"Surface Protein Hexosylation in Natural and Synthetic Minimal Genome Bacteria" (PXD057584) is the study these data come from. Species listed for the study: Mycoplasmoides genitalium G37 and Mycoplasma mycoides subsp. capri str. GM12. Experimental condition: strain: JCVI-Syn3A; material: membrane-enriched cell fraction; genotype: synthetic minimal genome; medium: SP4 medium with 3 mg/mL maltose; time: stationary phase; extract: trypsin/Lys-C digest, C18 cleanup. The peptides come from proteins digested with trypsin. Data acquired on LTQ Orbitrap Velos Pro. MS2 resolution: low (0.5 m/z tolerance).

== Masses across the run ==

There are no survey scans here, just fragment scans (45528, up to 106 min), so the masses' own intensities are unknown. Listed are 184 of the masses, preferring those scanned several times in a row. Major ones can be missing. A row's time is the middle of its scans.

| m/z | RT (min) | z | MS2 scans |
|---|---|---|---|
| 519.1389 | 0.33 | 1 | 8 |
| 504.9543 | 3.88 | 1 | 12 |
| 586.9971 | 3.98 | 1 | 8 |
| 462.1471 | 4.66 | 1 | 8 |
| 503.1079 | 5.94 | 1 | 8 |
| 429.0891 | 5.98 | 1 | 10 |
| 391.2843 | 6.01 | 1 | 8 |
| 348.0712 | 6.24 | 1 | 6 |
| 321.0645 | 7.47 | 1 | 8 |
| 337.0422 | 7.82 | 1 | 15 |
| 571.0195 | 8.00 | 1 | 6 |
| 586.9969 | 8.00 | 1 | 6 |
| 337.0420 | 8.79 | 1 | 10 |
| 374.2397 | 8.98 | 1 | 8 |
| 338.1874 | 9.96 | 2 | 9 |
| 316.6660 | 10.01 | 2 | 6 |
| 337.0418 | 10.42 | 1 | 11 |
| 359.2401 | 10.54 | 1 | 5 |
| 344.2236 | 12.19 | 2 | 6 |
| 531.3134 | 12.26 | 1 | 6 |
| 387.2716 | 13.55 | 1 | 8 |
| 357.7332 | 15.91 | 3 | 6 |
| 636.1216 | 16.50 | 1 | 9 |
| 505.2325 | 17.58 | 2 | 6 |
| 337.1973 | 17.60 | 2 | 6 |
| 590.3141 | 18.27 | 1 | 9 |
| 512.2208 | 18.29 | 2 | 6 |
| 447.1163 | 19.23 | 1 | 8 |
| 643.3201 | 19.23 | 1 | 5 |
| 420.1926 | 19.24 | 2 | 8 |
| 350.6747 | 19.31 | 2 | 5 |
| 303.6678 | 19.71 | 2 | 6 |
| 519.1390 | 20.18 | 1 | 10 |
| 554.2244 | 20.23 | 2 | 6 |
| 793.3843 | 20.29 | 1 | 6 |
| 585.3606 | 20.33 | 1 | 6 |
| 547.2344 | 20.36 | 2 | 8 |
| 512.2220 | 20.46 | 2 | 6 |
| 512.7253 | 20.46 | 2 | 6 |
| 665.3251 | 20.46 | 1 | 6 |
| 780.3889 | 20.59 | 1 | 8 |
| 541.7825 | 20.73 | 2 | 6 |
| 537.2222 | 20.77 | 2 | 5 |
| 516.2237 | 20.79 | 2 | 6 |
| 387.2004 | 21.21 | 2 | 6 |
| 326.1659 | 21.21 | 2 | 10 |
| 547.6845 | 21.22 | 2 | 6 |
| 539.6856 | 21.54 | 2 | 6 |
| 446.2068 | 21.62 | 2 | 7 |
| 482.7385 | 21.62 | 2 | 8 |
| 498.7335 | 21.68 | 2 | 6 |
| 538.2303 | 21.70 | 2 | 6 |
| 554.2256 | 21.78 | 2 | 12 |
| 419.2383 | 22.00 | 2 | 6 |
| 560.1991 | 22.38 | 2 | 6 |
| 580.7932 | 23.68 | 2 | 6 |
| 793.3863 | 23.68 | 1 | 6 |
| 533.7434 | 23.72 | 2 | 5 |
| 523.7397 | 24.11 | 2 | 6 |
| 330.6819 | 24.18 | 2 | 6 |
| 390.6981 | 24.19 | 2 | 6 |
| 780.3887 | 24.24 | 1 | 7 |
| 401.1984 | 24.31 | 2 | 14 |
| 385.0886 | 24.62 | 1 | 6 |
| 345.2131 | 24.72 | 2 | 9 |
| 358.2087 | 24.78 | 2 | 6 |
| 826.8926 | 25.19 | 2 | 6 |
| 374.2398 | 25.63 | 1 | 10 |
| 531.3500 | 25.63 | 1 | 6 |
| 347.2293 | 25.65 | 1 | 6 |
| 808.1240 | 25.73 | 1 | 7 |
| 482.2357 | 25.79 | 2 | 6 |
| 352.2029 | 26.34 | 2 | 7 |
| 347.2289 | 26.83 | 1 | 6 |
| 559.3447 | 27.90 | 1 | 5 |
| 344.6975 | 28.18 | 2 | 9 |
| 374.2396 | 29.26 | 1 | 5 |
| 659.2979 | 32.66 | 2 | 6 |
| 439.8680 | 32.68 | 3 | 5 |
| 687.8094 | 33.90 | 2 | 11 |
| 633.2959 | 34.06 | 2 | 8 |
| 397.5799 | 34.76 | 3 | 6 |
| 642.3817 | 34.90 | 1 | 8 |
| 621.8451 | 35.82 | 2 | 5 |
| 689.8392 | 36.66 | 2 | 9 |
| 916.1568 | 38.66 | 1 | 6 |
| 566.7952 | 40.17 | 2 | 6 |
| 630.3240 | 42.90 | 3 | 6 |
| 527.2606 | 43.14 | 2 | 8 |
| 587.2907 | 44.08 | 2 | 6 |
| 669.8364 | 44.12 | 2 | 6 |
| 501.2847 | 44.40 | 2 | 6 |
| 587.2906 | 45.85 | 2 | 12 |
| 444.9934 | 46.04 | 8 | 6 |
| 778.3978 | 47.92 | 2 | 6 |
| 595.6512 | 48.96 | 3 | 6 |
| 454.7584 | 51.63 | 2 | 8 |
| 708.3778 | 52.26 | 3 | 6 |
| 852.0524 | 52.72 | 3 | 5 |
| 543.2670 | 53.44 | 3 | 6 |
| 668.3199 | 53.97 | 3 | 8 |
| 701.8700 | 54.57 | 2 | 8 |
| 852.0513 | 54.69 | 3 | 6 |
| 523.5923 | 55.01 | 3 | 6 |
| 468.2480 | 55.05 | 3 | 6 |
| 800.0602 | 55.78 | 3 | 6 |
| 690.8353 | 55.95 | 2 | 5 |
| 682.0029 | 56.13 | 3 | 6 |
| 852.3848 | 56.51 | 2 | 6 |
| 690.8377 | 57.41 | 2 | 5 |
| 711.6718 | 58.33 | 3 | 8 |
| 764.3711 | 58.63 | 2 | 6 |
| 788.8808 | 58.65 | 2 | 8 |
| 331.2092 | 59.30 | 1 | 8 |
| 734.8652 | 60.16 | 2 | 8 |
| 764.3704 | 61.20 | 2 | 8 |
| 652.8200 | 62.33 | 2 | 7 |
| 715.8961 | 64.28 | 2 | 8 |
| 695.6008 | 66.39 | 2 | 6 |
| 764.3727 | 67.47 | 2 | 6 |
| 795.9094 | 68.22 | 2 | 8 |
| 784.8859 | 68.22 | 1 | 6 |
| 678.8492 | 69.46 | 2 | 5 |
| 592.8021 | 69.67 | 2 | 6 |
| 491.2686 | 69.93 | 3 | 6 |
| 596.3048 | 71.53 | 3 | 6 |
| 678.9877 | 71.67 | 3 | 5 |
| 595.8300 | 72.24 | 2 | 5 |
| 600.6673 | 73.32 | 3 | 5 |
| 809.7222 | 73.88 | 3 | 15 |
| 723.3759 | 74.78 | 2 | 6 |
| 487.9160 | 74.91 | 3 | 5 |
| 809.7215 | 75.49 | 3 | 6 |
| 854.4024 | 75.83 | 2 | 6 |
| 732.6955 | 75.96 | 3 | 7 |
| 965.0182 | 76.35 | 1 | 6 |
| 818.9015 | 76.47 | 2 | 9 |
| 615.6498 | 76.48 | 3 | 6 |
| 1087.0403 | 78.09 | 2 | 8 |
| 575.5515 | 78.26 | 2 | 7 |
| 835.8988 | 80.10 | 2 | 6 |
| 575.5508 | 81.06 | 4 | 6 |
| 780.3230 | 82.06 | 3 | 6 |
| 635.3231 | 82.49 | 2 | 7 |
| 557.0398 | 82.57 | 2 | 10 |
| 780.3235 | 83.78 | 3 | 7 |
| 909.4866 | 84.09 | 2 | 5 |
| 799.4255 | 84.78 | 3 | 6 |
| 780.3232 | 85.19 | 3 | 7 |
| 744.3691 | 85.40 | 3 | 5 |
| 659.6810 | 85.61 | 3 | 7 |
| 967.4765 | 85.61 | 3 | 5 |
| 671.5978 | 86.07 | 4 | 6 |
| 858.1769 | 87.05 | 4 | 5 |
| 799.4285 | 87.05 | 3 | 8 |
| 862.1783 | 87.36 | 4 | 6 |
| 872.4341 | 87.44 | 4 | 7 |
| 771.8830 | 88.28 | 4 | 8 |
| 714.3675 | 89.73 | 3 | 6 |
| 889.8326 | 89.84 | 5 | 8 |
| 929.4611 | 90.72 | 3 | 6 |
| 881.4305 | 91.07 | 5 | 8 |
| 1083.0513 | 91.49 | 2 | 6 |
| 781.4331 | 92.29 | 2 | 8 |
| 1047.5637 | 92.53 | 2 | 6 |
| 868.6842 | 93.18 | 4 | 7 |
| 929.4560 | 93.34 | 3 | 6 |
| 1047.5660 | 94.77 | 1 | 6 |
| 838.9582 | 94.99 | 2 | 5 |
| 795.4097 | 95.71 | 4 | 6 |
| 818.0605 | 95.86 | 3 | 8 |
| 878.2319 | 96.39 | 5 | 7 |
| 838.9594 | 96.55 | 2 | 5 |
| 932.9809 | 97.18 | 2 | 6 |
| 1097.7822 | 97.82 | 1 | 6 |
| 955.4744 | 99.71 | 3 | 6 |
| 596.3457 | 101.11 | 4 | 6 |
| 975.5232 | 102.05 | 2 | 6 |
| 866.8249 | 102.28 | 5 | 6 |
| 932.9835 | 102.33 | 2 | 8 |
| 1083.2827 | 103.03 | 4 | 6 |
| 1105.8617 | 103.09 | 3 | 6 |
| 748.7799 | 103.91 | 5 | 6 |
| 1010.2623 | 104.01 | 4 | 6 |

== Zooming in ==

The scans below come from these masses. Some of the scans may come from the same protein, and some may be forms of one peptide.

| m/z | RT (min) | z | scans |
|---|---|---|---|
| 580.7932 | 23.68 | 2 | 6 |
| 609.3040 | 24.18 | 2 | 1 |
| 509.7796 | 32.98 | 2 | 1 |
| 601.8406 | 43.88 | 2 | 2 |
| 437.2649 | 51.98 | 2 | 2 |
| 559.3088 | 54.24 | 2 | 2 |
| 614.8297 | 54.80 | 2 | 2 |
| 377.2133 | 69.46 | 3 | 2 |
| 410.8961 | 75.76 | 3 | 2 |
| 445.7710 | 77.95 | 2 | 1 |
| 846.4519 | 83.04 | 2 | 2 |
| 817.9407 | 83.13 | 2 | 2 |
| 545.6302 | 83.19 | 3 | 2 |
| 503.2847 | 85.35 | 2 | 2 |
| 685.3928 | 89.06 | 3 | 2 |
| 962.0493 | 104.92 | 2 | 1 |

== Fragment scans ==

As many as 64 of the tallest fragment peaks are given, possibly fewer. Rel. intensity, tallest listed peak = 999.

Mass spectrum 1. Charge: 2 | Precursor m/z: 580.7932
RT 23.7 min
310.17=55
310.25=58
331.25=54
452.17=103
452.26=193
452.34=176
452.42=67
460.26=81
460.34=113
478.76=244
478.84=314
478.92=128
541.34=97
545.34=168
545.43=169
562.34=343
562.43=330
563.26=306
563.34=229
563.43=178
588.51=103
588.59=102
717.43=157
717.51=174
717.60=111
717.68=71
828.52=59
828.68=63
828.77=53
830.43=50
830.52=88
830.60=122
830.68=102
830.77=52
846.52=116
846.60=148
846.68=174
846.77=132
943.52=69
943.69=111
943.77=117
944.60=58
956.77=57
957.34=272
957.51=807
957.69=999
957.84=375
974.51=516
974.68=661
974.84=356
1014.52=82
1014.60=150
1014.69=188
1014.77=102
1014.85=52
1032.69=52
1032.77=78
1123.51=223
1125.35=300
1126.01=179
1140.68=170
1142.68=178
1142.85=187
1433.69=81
Assigned peaks: 331.25 y(3); 460.34 y(4); 588.51 y(5); 717.51 y(6); 846.68 y(7); 974.68 y(8); 830.60 b(7); 943.77 b(8); 1014.69 b(9); 828.68 y(7)-H2O; 956.77 y(8)-H2O; 957.69 y(8)-NH3; 545.34 y(9)^2 or a(5); 944.60 b(8) 13C
Best candidate: ADQEEKELAK
Confidence: 0.99
Protein: Large ribosomal subunit protein bL9 (rplI, Q6MS27, Mycoplasma mycoides)

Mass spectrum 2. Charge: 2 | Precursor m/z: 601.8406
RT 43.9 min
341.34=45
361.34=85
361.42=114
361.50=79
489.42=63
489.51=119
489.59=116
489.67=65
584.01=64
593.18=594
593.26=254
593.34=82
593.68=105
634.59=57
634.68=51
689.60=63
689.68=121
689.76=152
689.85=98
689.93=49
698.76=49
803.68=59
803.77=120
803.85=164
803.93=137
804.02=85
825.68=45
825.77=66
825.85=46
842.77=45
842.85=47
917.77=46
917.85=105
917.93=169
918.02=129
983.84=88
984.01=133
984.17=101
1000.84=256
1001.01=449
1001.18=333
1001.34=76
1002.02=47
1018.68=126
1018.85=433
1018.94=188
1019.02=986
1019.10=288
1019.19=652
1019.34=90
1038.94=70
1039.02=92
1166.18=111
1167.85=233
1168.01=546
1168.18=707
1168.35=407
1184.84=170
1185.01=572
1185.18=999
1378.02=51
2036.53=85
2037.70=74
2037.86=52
Assigned peaks: 361.42 y(3); 489.51 y(4); 689.76 y(6); 803.85 y(7); 917.93 y(8); 1019.02 y(9); 842.85 b(8); 1000.84 y(9)-H2O; 825.77 b(8)-NH3; 1039.02 b(10)-H2O; 593.18 precursor-H2O^2
Best candidate: IATNNSIQTLK
Confidence: 0.90
Protein: Large ribosomal subunit protein bL9 (rplI, Q6MS27, Mycoplasma mycoides)

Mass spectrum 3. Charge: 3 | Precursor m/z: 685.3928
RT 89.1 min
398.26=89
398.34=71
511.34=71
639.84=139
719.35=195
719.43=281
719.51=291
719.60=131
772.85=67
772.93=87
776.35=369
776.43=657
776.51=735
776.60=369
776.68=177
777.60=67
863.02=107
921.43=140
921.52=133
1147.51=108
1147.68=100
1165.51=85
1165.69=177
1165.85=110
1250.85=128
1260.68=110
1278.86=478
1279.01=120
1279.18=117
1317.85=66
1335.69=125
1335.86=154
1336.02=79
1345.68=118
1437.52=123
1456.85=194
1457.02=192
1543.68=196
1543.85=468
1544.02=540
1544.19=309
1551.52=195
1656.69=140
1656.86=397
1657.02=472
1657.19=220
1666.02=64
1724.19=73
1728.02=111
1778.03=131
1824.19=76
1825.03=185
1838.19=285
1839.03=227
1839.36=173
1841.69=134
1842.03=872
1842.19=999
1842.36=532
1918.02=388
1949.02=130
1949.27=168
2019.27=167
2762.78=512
Assigned peaks: 719.51 y(6); 776.51 y(7); 1456.85 y(13); 1544.02 y(14); 772.85 y(14)^2; 1657.02 y(15); 1728.02 y(16); 1842.19 y(17); 921.43 y(17)^2; 398.26 b(4); 511.34 b(5); 1165.69 b(11); 1278.86 b(12); 639.84 b(12)^2; 1335.86 b(13); 1824.19 y(17)-H2O; 1825.03 y(17)-NH3; 1147.68 b(11)-H2O; 1260.68 b(12)-H2O; 1317.85 b(13)-H2O
Best candidate: VINALSKPIDNLGPINFTK
Confidence: 0.90
Protein: ATP synthase subunit alpha (atpA, Q6MS92, Mycoplasma mycoides)

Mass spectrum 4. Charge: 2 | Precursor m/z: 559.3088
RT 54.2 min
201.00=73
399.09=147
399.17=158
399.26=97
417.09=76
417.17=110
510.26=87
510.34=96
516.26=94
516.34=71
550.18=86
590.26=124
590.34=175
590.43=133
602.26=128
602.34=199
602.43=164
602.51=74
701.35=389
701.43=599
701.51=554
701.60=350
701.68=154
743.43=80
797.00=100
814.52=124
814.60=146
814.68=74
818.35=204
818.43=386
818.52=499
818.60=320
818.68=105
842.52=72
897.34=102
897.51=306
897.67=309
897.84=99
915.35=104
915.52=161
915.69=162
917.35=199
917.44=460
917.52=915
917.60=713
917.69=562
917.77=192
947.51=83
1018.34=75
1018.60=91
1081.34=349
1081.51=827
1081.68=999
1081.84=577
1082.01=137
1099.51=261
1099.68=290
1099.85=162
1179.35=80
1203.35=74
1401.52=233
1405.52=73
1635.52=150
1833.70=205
Assigned peaks: 602.34 y(5); 701.43 y(6); 814.60 y(7); 915.69 y(8); 417.17 b(4); 516.26 b(5); 743.43 b(7); 842.52 b(8); 399.17 b(4)-H2O; 550.18 precursor-H2O^2
Best candidate: DSTIVQVVEK
Confidence: 0.90
Protein: ATP synthase subunit alpha (atpA, Q6MS92, Mycoplasma mycoides)

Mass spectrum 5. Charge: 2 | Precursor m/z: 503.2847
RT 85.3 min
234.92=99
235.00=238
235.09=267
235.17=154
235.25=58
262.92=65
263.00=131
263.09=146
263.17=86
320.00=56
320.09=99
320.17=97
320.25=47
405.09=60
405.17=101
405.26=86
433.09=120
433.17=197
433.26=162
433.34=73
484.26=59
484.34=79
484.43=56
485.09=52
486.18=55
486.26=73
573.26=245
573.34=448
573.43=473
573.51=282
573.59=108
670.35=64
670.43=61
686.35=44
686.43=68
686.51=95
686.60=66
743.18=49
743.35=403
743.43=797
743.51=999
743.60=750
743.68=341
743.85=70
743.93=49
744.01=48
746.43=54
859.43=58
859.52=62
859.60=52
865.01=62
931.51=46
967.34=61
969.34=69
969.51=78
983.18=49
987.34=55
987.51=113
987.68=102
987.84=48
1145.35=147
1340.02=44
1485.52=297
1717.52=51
Assigned peaks: 573.43 y(5); 686.51 y(6); 743.51 y(7); 263.09 b(2); 320.09 b(3); 433.17 b(4); 746.43 b(7); 859.52 b(8); 235.09 a(2); 405.17 a(4)
Best candidate: DFGIEALIK
Confidence: 0.98
Protein: Large ribosomal subunit protein bL9 (rplI, Q6MS27, Mycoplasma mycoides)

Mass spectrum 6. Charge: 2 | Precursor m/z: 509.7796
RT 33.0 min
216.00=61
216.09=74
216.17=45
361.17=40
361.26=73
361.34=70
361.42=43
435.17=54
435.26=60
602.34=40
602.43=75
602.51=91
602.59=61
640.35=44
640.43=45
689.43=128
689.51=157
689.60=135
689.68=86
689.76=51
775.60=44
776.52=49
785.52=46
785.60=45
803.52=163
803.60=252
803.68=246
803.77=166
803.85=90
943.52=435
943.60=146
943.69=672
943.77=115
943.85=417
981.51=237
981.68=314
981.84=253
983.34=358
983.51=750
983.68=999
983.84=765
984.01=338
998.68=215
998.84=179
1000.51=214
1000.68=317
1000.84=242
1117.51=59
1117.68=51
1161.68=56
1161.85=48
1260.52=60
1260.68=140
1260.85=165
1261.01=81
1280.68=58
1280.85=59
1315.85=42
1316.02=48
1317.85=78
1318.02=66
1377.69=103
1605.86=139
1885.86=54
Compared with scan 2, this peptide measures about 184.12 Da lighter. The peaks in common include scan 2's y(3), y(6) and y(7).
Assigned peaks: 361.26 y(3); 602.51 y(5); 689.51 y(6); 803.60 y(7); 216.09 b(2); 785.52 y(7)-H2O; 640.43 b(6)-H2O
Best candidate: TNNSIQTLK
Confidence: 0.70
Protein: Large ribosomal subunit protein bL9 (rplI, Q6MS27, Mycoplasma mycoides), if the peptide is right

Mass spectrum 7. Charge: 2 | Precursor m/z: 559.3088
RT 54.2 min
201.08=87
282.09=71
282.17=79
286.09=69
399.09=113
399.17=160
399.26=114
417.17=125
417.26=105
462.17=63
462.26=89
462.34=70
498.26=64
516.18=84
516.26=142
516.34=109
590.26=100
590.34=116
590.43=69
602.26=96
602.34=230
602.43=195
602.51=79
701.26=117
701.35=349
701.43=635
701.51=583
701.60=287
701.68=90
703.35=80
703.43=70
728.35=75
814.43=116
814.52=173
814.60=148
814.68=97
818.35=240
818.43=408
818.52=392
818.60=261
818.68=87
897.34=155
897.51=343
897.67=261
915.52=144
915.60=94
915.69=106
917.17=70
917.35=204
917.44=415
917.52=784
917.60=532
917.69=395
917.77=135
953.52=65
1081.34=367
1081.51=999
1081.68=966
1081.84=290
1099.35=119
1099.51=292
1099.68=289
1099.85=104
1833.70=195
The same precursor as scan 4 and at about the same time. Shared peaks include that scan's b(4), b(5), y(5), y(6), y(7) and y(8).
Assigned peaks: 602.34 y(5); 701.43 y(6); 814.52 y(7); 915.52 y(8); 417.17 b(4); 516.26 b(5); 897.67 y(8)-H2O; 286.09 b(3)-H2O; 399.17 b(4)-H2O; 498.26 b(5)-H2O; 953.52 b(9)-H2O
Best candidate: DSTIVQVVEK
Confidence: 0.90
Protein: ATP synthase subunit alpha (atpA, Q6MS92, Mycoplasma mycoides)

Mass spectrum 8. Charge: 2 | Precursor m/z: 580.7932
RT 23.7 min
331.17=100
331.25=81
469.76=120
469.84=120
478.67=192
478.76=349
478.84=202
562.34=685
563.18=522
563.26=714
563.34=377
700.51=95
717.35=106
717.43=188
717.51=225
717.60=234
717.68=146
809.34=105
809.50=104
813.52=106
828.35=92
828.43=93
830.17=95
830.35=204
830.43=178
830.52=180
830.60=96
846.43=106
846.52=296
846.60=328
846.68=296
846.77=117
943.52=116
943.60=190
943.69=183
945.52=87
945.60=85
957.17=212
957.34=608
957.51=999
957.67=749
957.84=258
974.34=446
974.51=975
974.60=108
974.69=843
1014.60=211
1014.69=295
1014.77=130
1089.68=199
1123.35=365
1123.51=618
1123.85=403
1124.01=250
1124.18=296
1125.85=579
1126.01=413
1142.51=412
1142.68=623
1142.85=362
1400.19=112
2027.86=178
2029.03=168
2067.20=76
Same precursor as scan 1 and at about the same time. Shared peaks include that scan's b(7), b(8), b(9), y(3), y(6), y(7) and y(8).
Assigned peaks: 331.17 y(3); 717.60 y(6); 846.60 y(7); 974.51 y(8); 1089.68 y(9); 830.35 b(7); 943.60 b(8); 1014.69 b(9); 700.51 y(6)-NH3; 478.84 y(8)-H2O^2; 813.52 b(7)-NH3
Best candidate: ADQEEKELAK
Confidence: 0.99
Protein: Large ribosomal subunit protein bL9 (rplI, Q6MS27, Mycoplasma mycoides)

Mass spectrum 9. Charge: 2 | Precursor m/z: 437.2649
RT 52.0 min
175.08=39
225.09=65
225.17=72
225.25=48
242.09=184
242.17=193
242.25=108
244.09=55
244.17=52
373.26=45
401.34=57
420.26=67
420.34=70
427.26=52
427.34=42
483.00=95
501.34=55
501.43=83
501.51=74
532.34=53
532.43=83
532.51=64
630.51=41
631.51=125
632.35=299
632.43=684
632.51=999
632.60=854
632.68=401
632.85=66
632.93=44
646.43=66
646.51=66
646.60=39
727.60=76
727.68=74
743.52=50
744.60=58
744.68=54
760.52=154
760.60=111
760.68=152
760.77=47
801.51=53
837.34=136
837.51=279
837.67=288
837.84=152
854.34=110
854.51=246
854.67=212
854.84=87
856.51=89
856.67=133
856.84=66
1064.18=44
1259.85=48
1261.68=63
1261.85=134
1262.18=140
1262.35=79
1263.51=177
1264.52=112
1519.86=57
Assigned peaks: 501.43 y(4); 632.51 y(5); 760.52 y(6); 242.17 b(2); 373.26 b(3); 727.60 b(6); 743.52 y(6)-NH3; 225.17 b(2)-NH3
Best candidate: IQMLIQK
Confidence: 0.60
Protein: ATP synthase subunit alpha (atpA, Q6MS92, Mycoplasma mycoides), if the peptide is right

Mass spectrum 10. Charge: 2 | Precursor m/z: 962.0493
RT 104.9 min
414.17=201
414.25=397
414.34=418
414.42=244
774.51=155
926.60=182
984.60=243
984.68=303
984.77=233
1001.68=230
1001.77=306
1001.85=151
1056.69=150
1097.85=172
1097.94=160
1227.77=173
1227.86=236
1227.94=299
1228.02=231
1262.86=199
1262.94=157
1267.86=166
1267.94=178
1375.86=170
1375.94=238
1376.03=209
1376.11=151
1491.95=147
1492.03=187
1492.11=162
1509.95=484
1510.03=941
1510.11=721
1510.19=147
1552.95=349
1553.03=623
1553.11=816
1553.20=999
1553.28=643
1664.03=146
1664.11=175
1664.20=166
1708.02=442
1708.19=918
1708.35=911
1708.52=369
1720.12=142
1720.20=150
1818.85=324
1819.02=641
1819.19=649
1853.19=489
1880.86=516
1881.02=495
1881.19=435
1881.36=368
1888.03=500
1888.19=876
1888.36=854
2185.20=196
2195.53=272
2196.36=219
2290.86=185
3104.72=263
Assigned peaks: 414.34 y(4); 984.68 y(10); 1097.85 y(11); 1267.94 y(13); 1708.19 y(17); 1510.03 b(15); 1720.20 b(17); 1819.19 y(18)-NH3; 1492.03 b(15)-H2O
Best candidate: SQPLETGILAIDSAIPIGK
Confidence: 0.25
Protein: ATP synthase subunit alpha (atpA, Q6MS92, Mycoplasma mycoides), if the peptide is right

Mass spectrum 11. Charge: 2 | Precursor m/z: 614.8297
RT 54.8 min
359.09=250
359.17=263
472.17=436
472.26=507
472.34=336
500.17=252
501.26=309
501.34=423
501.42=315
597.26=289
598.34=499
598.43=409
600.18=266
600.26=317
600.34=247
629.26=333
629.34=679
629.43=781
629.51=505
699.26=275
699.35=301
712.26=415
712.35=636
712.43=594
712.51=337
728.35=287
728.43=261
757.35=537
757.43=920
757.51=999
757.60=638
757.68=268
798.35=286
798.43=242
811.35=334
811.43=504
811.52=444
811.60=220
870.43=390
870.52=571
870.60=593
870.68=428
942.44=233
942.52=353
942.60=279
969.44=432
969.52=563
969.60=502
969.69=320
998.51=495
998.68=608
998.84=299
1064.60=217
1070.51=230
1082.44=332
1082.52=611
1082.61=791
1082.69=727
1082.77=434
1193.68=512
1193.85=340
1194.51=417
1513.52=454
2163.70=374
Assigned peaks: 501.34 y(4); 629.43 y(5); 757.51 y(6); 870.60 y(7); 998.68 y(8); 500.17 y(8)^2; 359.17 b(3); 472.26 b(4); 600.26 b(5); 728.35 b(6); 969.52 b(8); 1082.61 b(9); 1064.60 b(9)-H2O
Best candidate: DDQLQQQILK
Confidence: 0.99
Protein: ATP synthase subunit alpha (atpA, Q6MS92, Mycoplasma mycoides)

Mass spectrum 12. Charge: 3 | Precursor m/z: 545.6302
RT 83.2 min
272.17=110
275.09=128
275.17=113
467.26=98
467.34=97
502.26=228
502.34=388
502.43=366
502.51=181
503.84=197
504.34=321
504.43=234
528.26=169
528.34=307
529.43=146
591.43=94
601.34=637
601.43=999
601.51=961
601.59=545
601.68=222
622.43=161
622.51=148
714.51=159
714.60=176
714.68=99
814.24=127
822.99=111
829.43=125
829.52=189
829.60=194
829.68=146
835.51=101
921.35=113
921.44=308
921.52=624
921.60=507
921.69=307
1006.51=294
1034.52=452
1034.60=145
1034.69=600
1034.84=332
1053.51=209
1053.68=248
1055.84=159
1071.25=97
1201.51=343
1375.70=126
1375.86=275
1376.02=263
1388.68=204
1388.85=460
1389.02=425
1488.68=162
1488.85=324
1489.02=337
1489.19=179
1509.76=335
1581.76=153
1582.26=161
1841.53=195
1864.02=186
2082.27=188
Assigned peaks: 502.34 y(4); 601.43 y(5); 714.60 y(6); 829.60 y(7); 1388.85 y(13); 504.34 b(5); 591.43 b(6); 921.52 b(9); 1034.69 b(10); 1375.86 b(13); 1489.02 b(14)
Best candidate: VFGSISSQDIVNQLK
Confidence: 0.90
Protein: Large ribosomal subunit protein bL9 (rplI, Q6MS27, Mycoplasma mycoides)

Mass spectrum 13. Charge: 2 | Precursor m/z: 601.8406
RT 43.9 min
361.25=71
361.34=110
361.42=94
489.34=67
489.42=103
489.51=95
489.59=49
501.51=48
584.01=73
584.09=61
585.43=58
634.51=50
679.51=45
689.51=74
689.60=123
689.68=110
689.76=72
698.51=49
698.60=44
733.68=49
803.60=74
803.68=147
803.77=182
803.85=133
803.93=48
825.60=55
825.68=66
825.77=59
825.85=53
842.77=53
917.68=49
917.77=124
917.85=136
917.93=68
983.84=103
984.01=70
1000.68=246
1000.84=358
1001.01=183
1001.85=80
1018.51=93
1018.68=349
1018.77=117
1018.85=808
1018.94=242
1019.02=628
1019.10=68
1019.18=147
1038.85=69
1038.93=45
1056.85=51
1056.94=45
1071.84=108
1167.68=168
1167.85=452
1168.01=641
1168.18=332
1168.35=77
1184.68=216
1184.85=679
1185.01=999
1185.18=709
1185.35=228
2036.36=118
The same precursor as scan 2 and at about the same time. Shared peaks include scan 2's b(8), y(3), y(4), y(6), y(7), y(8) and y(9).
Assigned peaks: 361.34 y(3); 489.42 y(4); 689.60 y(6); 803.77 y(7); 917.85 y(8); 1018.85 y(9); 842.77 b(8); 1056.85 b(10); 1000.68 y(9)-H2O; 1071.84 y(10)-H2O; 825.68 b(8)-NH3; 1038.85 b(10)-H2O
Best candidate: IATNNSIQTLK
Confidence: 0.90
Protein: Large ribosomal subunit protein bL9 (rplI, Q6MS27, Mycoplasma mycoides)

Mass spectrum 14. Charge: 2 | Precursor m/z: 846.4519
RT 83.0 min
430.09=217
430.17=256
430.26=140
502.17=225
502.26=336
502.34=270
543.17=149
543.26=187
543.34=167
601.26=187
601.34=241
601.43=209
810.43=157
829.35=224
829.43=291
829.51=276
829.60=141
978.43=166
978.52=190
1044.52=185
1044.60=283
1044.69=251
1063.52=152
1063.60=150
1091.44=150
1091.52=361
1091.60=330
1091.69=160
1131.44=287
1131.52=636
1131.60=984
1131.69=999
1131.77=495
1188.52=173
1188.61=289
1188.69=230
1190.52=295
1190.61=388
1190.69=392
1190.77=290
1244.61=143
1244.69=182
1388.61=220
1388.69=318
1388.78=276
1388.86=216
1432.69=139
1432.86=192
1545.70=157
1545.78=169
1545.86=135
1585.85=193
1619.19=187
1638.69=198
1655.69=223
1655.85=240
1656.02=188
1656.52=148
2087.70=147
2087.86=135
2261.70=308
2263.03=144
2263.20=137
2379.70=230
Relative to scan 12, the neutral mass is about 57.02 Da heavier. Shared peaks include scan 12's y(4), y(5), y(7) and y(13). Shifted by that mass: that scan's b(9) to 978.52, b(10) to 1091.52, b(13) to 1432.86, b(14) to 1545.78.
Assigned peaks: 502.26 y(4); 601.34 y(5); 829.43 y(7); 1044.60 y(9); 1131.69 y(10); 1244.69 y(11); 1388.69 y(13); 978.52 b(9); 1091.52 b(10); 1190.69 b(11); 1432.86 b(13); 1545.78 b(14); 430.17 b(4)-H2O; 543.26 b(5)-H2O; 1063.52 a(10)
Best candidate: [Carbamidomethyl]-VFGSISSQDIVNQLK
Confidence: 0.75
Protein: Large ribosomal subunit protein bL9 (rplI, Q6MS27, Mycoplasma mycoides), if the peptide is right

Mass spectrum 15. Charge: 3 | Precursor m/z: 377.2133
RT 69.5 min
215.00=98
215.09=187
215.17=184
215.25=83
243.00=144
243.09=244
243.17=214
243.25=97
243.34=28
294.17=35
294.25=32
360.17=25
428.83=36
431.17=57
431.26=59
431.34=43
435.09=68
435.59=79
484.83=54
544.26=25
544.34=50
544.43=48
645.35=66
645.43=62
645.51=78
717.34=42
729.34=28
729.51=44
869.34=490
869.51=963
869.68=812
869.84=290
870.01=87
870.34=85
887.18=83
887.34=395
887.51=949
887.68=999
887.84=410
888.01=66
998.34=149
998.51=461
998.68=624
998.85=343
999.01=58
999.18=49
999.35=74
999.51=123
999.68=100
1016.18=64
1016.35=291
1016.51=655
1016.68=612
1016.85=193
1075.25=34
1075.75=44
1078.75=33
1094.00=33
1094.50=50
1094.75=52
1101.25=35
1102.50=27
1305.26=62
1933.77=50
Assigned peaks: 294.17 y(2); 431.26 y(3); 544.34 y(4); 645.51 y(5); 887.68 y(7); 1016.51 y(8); 999.51 y(8)-NH3; 215.09 a(2); 243.00 b(2) or b(4)^2
Best candidate: LEELTLHFK
Confidence: 0.98
Protein: Large ribosomal subunit protein bL9 (rplI, Q6MS27, Mycoplasma mycoides)

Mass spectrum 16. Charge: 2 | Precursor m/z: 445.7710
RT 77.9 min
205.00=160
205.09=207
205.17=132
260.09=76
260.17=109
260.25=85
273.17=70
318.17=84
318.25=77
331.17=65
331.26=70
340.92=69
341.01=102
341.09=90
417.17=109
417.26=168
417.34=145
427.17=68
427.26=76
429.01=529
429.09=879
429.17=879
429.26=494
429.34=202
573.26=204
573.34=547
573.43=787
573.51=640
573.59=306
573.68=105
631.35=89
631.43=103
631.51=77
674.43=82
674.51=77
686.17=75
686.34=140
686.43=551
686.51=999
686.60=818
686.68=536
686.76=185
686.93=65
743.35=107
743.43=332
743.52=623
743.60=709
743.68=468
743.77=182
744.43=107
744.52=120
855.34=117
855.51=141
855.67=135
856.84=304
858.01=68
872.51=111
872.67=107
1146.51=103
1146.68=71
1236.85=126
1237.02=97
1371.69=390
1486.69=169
Against scan 5, this peptide measures about 115.03 Da lighter. The peaks in common include scan 5's y(5), y(6) and y(7). Moved by the same mass: scan 5's b(3) to 205.09 (b(2) here), b(4) to 318.17 (b(3) here), b(7) to 631.43 (b(6) here).
Assigned peaks: 260.17 y(2); 573.43 y(5); 686.51 y(6); 743.60 y(7); 205.09 b(2); 318.17 b(3); 631.43 b(6); 427.26 y(4)-NH3; 429.26 b(4)-H2O
Best candidate: FGIEALIK
Confidence: 0.75
Protein: Large ribosomal subunit protein bL9 (rplI, Q6MS27, Mycoplasma mycoides), if the peptide is right

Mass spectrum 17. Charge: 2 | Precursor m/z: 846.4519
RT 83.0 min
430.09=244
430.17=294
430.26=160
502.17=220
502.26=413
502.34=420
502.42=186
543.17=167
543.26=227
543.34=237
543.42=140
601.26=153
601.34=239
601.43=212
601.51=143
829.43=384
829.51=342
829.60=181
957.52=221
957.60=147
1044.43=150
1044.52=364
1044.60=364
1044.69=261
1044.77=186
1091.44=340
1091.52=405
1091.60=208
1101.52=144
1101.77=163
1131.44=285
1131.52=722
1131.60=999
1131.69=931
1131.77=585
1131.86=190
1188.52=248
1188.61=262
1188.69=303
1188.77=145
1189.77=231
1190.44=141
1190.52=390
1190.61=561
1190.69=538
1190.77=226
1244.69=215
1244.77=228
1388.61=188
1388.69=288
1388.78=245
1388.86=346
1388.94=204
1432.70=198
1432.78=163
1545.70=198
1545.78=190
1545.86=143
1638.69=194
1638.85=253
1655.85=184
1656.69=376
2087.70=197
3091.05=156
Compared with scan 12, this peptide measures about 57.02 Da heavier. Recurring here: scan 12's y(4), y(5), y(7) and y(13). Shifted by that mass: that scan's b(10) to 1091.52, b(13) to 1432.70, b(14) to 1545.70.
Assigned peaks: 502.34 y(4); 601.34 y(5); 829.43 y(7); 957.52 y(8); 1044.52 y(9); 1131.60 y(10); 1244.77 y(11); 1388.86 y(13); 1091.52 b(10); 1190.61 b(11); 1432.70 b(13); 1545.70 b(14); 430.17 b(4)-H2O; 543.34 b(5)-H2O
Best candidate: [Carbamidomethyl]-VFGSISSQDIVNQLK
Confidence: 0.65
Protein: Large ribosomal subunit protein bL9 (rplI, Q6MS27, Mycoplasma mycoides), if the peptide is right

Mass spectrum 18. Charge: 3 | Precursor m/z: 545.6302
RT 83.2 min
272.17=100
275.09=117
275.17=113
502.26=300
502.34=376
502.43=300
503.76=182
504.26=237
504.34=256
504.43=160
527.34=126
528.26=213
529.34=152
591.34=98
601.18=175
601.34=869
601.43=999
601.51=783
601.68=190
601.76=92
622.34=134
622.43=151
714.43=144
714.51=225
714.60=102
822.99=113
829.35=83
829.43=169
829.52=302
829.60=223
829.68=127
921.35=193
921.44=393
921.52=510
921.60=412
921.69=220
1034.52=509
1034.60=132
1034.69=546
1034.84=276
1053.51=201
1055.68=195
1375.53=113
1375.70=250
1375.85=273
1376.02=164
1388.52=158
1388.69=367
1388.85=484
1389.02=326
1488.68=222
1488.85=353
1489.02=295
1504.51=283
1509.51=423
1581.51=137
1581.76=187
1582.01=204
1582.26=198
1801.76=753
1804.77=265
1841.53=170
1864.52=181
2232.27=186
Same precursor as scan 12 and at about the same time. Recurring here: scan 12's b(10), b(13), b(14), y(4), y(5), y(6), y(7) and y(13).
Assigned peaks: 502.34 y(4); 601.43 y(5); 714.51 y(6); 829.52 y(7); 1388.85 y(13); 504.34 b(5); 591.34 b(6); 921.52 b(9); 1034.69 b(10); 1375.85 b(13); 1488.85 b(14)
Best candidate: VFGSISSQDIVNQLK
Confidence: 0.99
Protein: Large ribosomal subunit protein bL9 (rplI, Q6MS27, Mycoplasma mycoides)

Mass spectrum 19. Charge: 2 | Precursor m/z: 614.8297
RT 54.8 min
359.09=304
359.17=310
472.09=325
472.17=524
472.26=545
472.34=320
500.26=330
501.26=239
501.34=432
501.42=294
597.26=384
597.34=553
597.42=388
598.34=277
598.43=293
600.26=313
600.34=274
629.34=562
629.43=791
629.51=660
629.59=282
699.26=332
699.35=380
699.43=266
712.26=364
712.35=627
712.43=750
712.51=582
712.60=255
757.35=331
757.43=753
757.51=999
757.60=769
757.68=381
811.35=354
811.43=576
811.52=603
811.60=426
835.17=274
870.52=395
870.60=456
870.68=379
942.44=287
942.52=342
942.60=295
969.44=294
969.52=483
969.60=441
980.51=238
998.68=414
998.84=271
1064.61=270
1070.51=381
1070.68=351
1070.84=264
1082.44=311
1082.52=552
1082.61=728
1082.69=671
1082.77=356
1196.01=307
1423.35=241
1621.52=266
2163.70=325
Same precursor as scan 11 and at about the same time. Shared peaks include scan 11's b(8), b(9), y(4), y(5), y(6), y(7), y(8) and y(8)^2.
Assigned peaks: 501.34 y(4); 629.43 y(5); 757.51 y(6); 870.60 y(7); 998.68 y(8); 500.26 y(8)^2; 359.17 b(3); 472.26 b(4); 600.26 b(5); 969.52 b(8); 1082.61 b(9); 1064.61 b(9)-H2O
Best candidate: DDQLQQQILK
Confidence: 0.99
Protein: ATP synthase subunit alpha (atpA, Q6MS92, Mycoplasma mycoides)

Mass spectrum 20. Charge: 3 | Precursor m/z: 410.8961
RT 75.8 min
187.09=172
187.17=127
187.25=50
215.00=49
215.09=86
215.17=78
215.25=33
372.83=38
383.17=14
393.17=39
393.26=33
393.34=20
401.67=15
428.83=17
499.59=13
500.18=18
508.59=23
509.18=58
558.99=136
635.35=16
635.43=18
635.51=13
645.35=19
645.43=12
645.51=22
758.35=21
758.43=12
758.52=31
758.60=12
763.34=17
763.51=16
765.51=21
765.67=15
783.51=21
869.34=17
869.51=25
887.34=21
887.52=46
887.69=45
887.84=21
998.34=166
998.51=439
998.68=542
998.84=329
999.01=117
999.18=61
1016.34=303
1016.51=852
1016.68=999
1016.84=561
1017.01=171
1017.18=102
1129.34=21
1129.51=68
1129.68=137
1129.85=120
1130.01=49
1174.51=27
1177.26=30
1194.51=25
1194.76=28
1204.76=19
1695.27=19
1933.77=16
Against scan 15, the neutral mass is about 101.05 Da heavier. Recurring here: that scan's y(5), y(7) and y(8).
Assigned peaks: 645.51 y(5); 758.52 y(6); 887.52 y(7); 1016.68 y(8); 509.18 y(8)^2; 1129.68 y(9); 215.09 b(2); 869.51 y(7)-H2O; 187.09 a(2)
Best candidate: TLEELTLHFK
Confidence: 0.95
Protein: Large ribosomal subunit protein bL9 (rplI, Q6MS27, Mycoplasma mycoides)

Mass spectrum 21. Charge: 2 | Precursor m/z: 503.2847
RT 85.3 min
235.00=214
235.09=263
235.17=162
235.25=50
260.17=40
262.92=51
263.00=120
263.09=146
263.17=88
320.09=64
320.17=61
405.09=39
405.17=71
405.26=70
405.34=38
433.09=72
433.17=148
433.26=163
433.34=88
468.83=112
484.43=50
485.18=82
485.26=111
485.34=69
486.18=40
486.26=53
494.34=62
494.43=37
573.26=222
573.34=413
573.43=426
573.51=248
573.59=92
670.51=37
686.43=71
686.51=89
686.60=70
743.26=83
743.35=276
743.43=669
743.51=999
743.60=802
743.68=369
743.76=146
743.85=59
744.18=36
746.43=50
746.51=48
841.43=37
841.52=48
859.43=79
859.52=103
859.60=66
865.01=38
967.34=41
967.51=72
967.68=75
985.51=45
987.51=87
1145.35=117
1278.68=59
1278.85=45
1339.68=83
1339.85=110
Same precursor as scan 5 and at about the same time. Recurring here: that scan's b(2), b(3), b(4), b(7), b(8), y(5), y(6) and y(7).
Assigned peaks: 260.17 y(2); 573.43 y(5); 686.51 y(6); 743.51 y(7); 263.09 b(2); 320.09 b(3); 433.26 b(4); 746.43 b(7); 859.52 b(8); 841.52 b(8)-H2O; 235.09 a(2); 405.17 a(4); 494.34 precursor-H2O^2
Best candidate: DFGIEALIK
Confidence: 0.95
Protein: Large ribosomal subunit protein bL9 (rplI, Q6MS27, Mycoplasma mycoides)

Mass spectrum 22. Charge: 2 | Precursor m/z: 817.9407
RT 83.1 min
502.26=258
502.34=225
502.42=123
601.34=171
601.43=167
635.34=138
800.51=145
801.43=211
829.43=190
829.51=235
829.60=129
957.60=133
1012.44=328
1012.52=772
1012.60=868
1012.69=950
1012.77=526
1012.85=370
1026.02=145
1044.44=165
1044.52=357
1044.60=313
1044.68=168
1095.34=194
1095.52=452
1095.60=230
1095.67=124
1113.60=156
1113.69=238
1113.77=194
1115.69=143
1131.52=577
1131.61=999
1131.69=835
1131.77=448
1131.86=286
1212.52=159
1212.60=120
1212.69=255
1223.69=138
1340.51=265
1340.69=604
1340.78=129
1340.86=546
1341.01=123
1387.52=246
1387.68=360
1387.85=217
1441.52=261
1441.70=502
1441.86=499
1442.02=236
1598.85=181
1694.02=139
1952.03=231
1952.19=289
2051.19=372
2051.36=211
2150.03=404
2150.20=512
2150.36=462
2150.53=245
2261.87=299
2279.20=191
The same neutral mass as scan 12, in a different charge state and at about the same time. Shared peaks include that scan's y(4), y(5) and y(7).
Assigned peaks: 502.26 y(4); 601.34 y(5); 829.51 y(7); 957.60 y(8); 1044.52 y(9); 1131.61 y(10); 1113.69 y(10)-H2O; 1115.69 b(11)-H2O
Best candidate: VFGSISSQDIVNQLK
Confidence: 0.90
Protein: Large ribosomal subunit protein bL9 (rplI, Q6MS27, Mycoplasma mycoides)

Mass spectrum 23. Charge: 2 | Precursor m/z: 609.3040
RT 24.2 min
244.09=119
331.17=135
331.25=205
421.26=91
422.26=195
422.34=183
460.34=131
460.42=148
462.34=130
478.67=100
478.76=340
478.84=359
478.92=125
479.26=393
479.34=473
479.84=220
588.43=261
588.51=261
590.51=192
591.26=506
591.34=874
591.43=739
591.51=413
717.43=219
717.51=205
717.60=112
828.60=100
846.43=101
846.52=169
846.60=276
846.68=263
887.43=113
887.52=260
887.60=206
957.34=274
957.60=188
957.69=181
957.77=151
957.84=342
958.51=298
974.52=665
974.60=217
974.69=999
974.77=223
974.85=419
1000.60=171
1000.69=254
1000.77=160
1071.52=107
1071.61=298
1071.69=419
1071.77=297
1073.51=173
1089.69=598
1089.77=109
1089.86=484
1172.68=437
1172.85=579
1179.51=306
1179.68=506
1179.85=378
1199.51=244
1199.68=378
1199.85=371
Assigned peaks: 331.25 y(3); 460.42 y(4); 588.51 y(5); 717.43 y(6); 846.60 y(7); 974.69 y(8); 1089.69 y(9); 244.09 b(2); 887.52 b(7); 1000.69 b(8); 1071.69 b(9); 828.60 y(7)-H2O; 957.60 y(8)-NH3
Best candidate: [Carbamidomethyl]-ADQEEKELAK
Confidence: 0.20
Other possibilities: AD[Carbamidomethyl]QEEKELAK, 0.15
Too few site-determining ions to place the modification firmly.
Protein: Large ribosomal subunit protein bL9 (rplI, Q6MS27, Mycoplasma mycoides), if the peptide is right

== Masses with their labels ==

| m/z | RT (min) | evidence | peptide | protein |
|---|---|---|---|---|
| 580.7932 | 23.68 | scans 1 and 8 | ADQEEKELAK | rplI |
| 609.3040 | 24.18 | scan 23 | [Carbamidomethyl]-ADQEEKELAK (only a guess) | rplI, if the peptide is right |
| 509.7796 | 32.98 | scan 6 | TNNSIQTLK (uncertain) | rplI, if the peptide is right |
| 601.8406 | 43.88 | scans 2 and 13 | IATNNSIQTLK | rplI |
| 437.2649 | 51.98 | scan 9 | IQMLIQK (uncertain) | atpA, if the peptide is right |
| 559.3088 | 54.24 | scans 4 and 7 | DSTIVQVVEK | atpA |
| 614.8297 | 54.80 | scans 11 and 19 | DDQLQQQILK | atpA |
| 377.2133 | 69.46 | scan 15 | LEELTLHFK | rplI |
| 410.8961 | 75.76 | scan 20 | TLEELTLHFK | rplI |
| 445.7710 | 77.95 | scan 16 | FGIEALIK (uncertain) | rplI, if the peptide is right |
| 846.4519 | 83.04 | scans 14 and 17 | [Carbamidomethyl]-VFGSISSQDIVNQLK (uncertain) | rplI, if the peptide is right |
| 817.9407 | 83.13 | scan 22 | VFGSISSQDIVNQLK | rplI |
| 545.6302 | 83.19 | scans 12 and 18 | VFGSISSQDIVNQLK | rplI |
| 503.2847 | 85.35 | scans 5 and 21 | DFGIEALIK | rplI |
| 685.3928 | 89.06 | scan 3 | VINALSKPIDNLGPINFTK | atpA |
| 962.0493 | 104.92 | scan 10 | SQPLETGILAIDSAIPIGK (only a guess) | atpA, if the peptide is right |

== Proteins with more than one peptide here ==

- Scans 1, 2, 5, 8, 12, 13, 15, 18, 20, 21 and 22: 6 peptides of Large ribosomal subunit protein bL9 (rplI, Q6MS27, Mycoplasma mycoides). These scans cover residues 38-48, 53-62, 71-80, 88-102 and 133-141 of its 153 residues. Scans 6, 14, 16, 17 and 23 may belong here too.
- Scans 3, 4, 7, 11 and 19: 3 peptides of ATP synthase subunit alpha (atpA, Q6MS92, Mycoplasma mycoides). These scans cover residues 107-125, 202-211 and 484-493 of its 525 residues. Scans 9 and 10 may belong here too.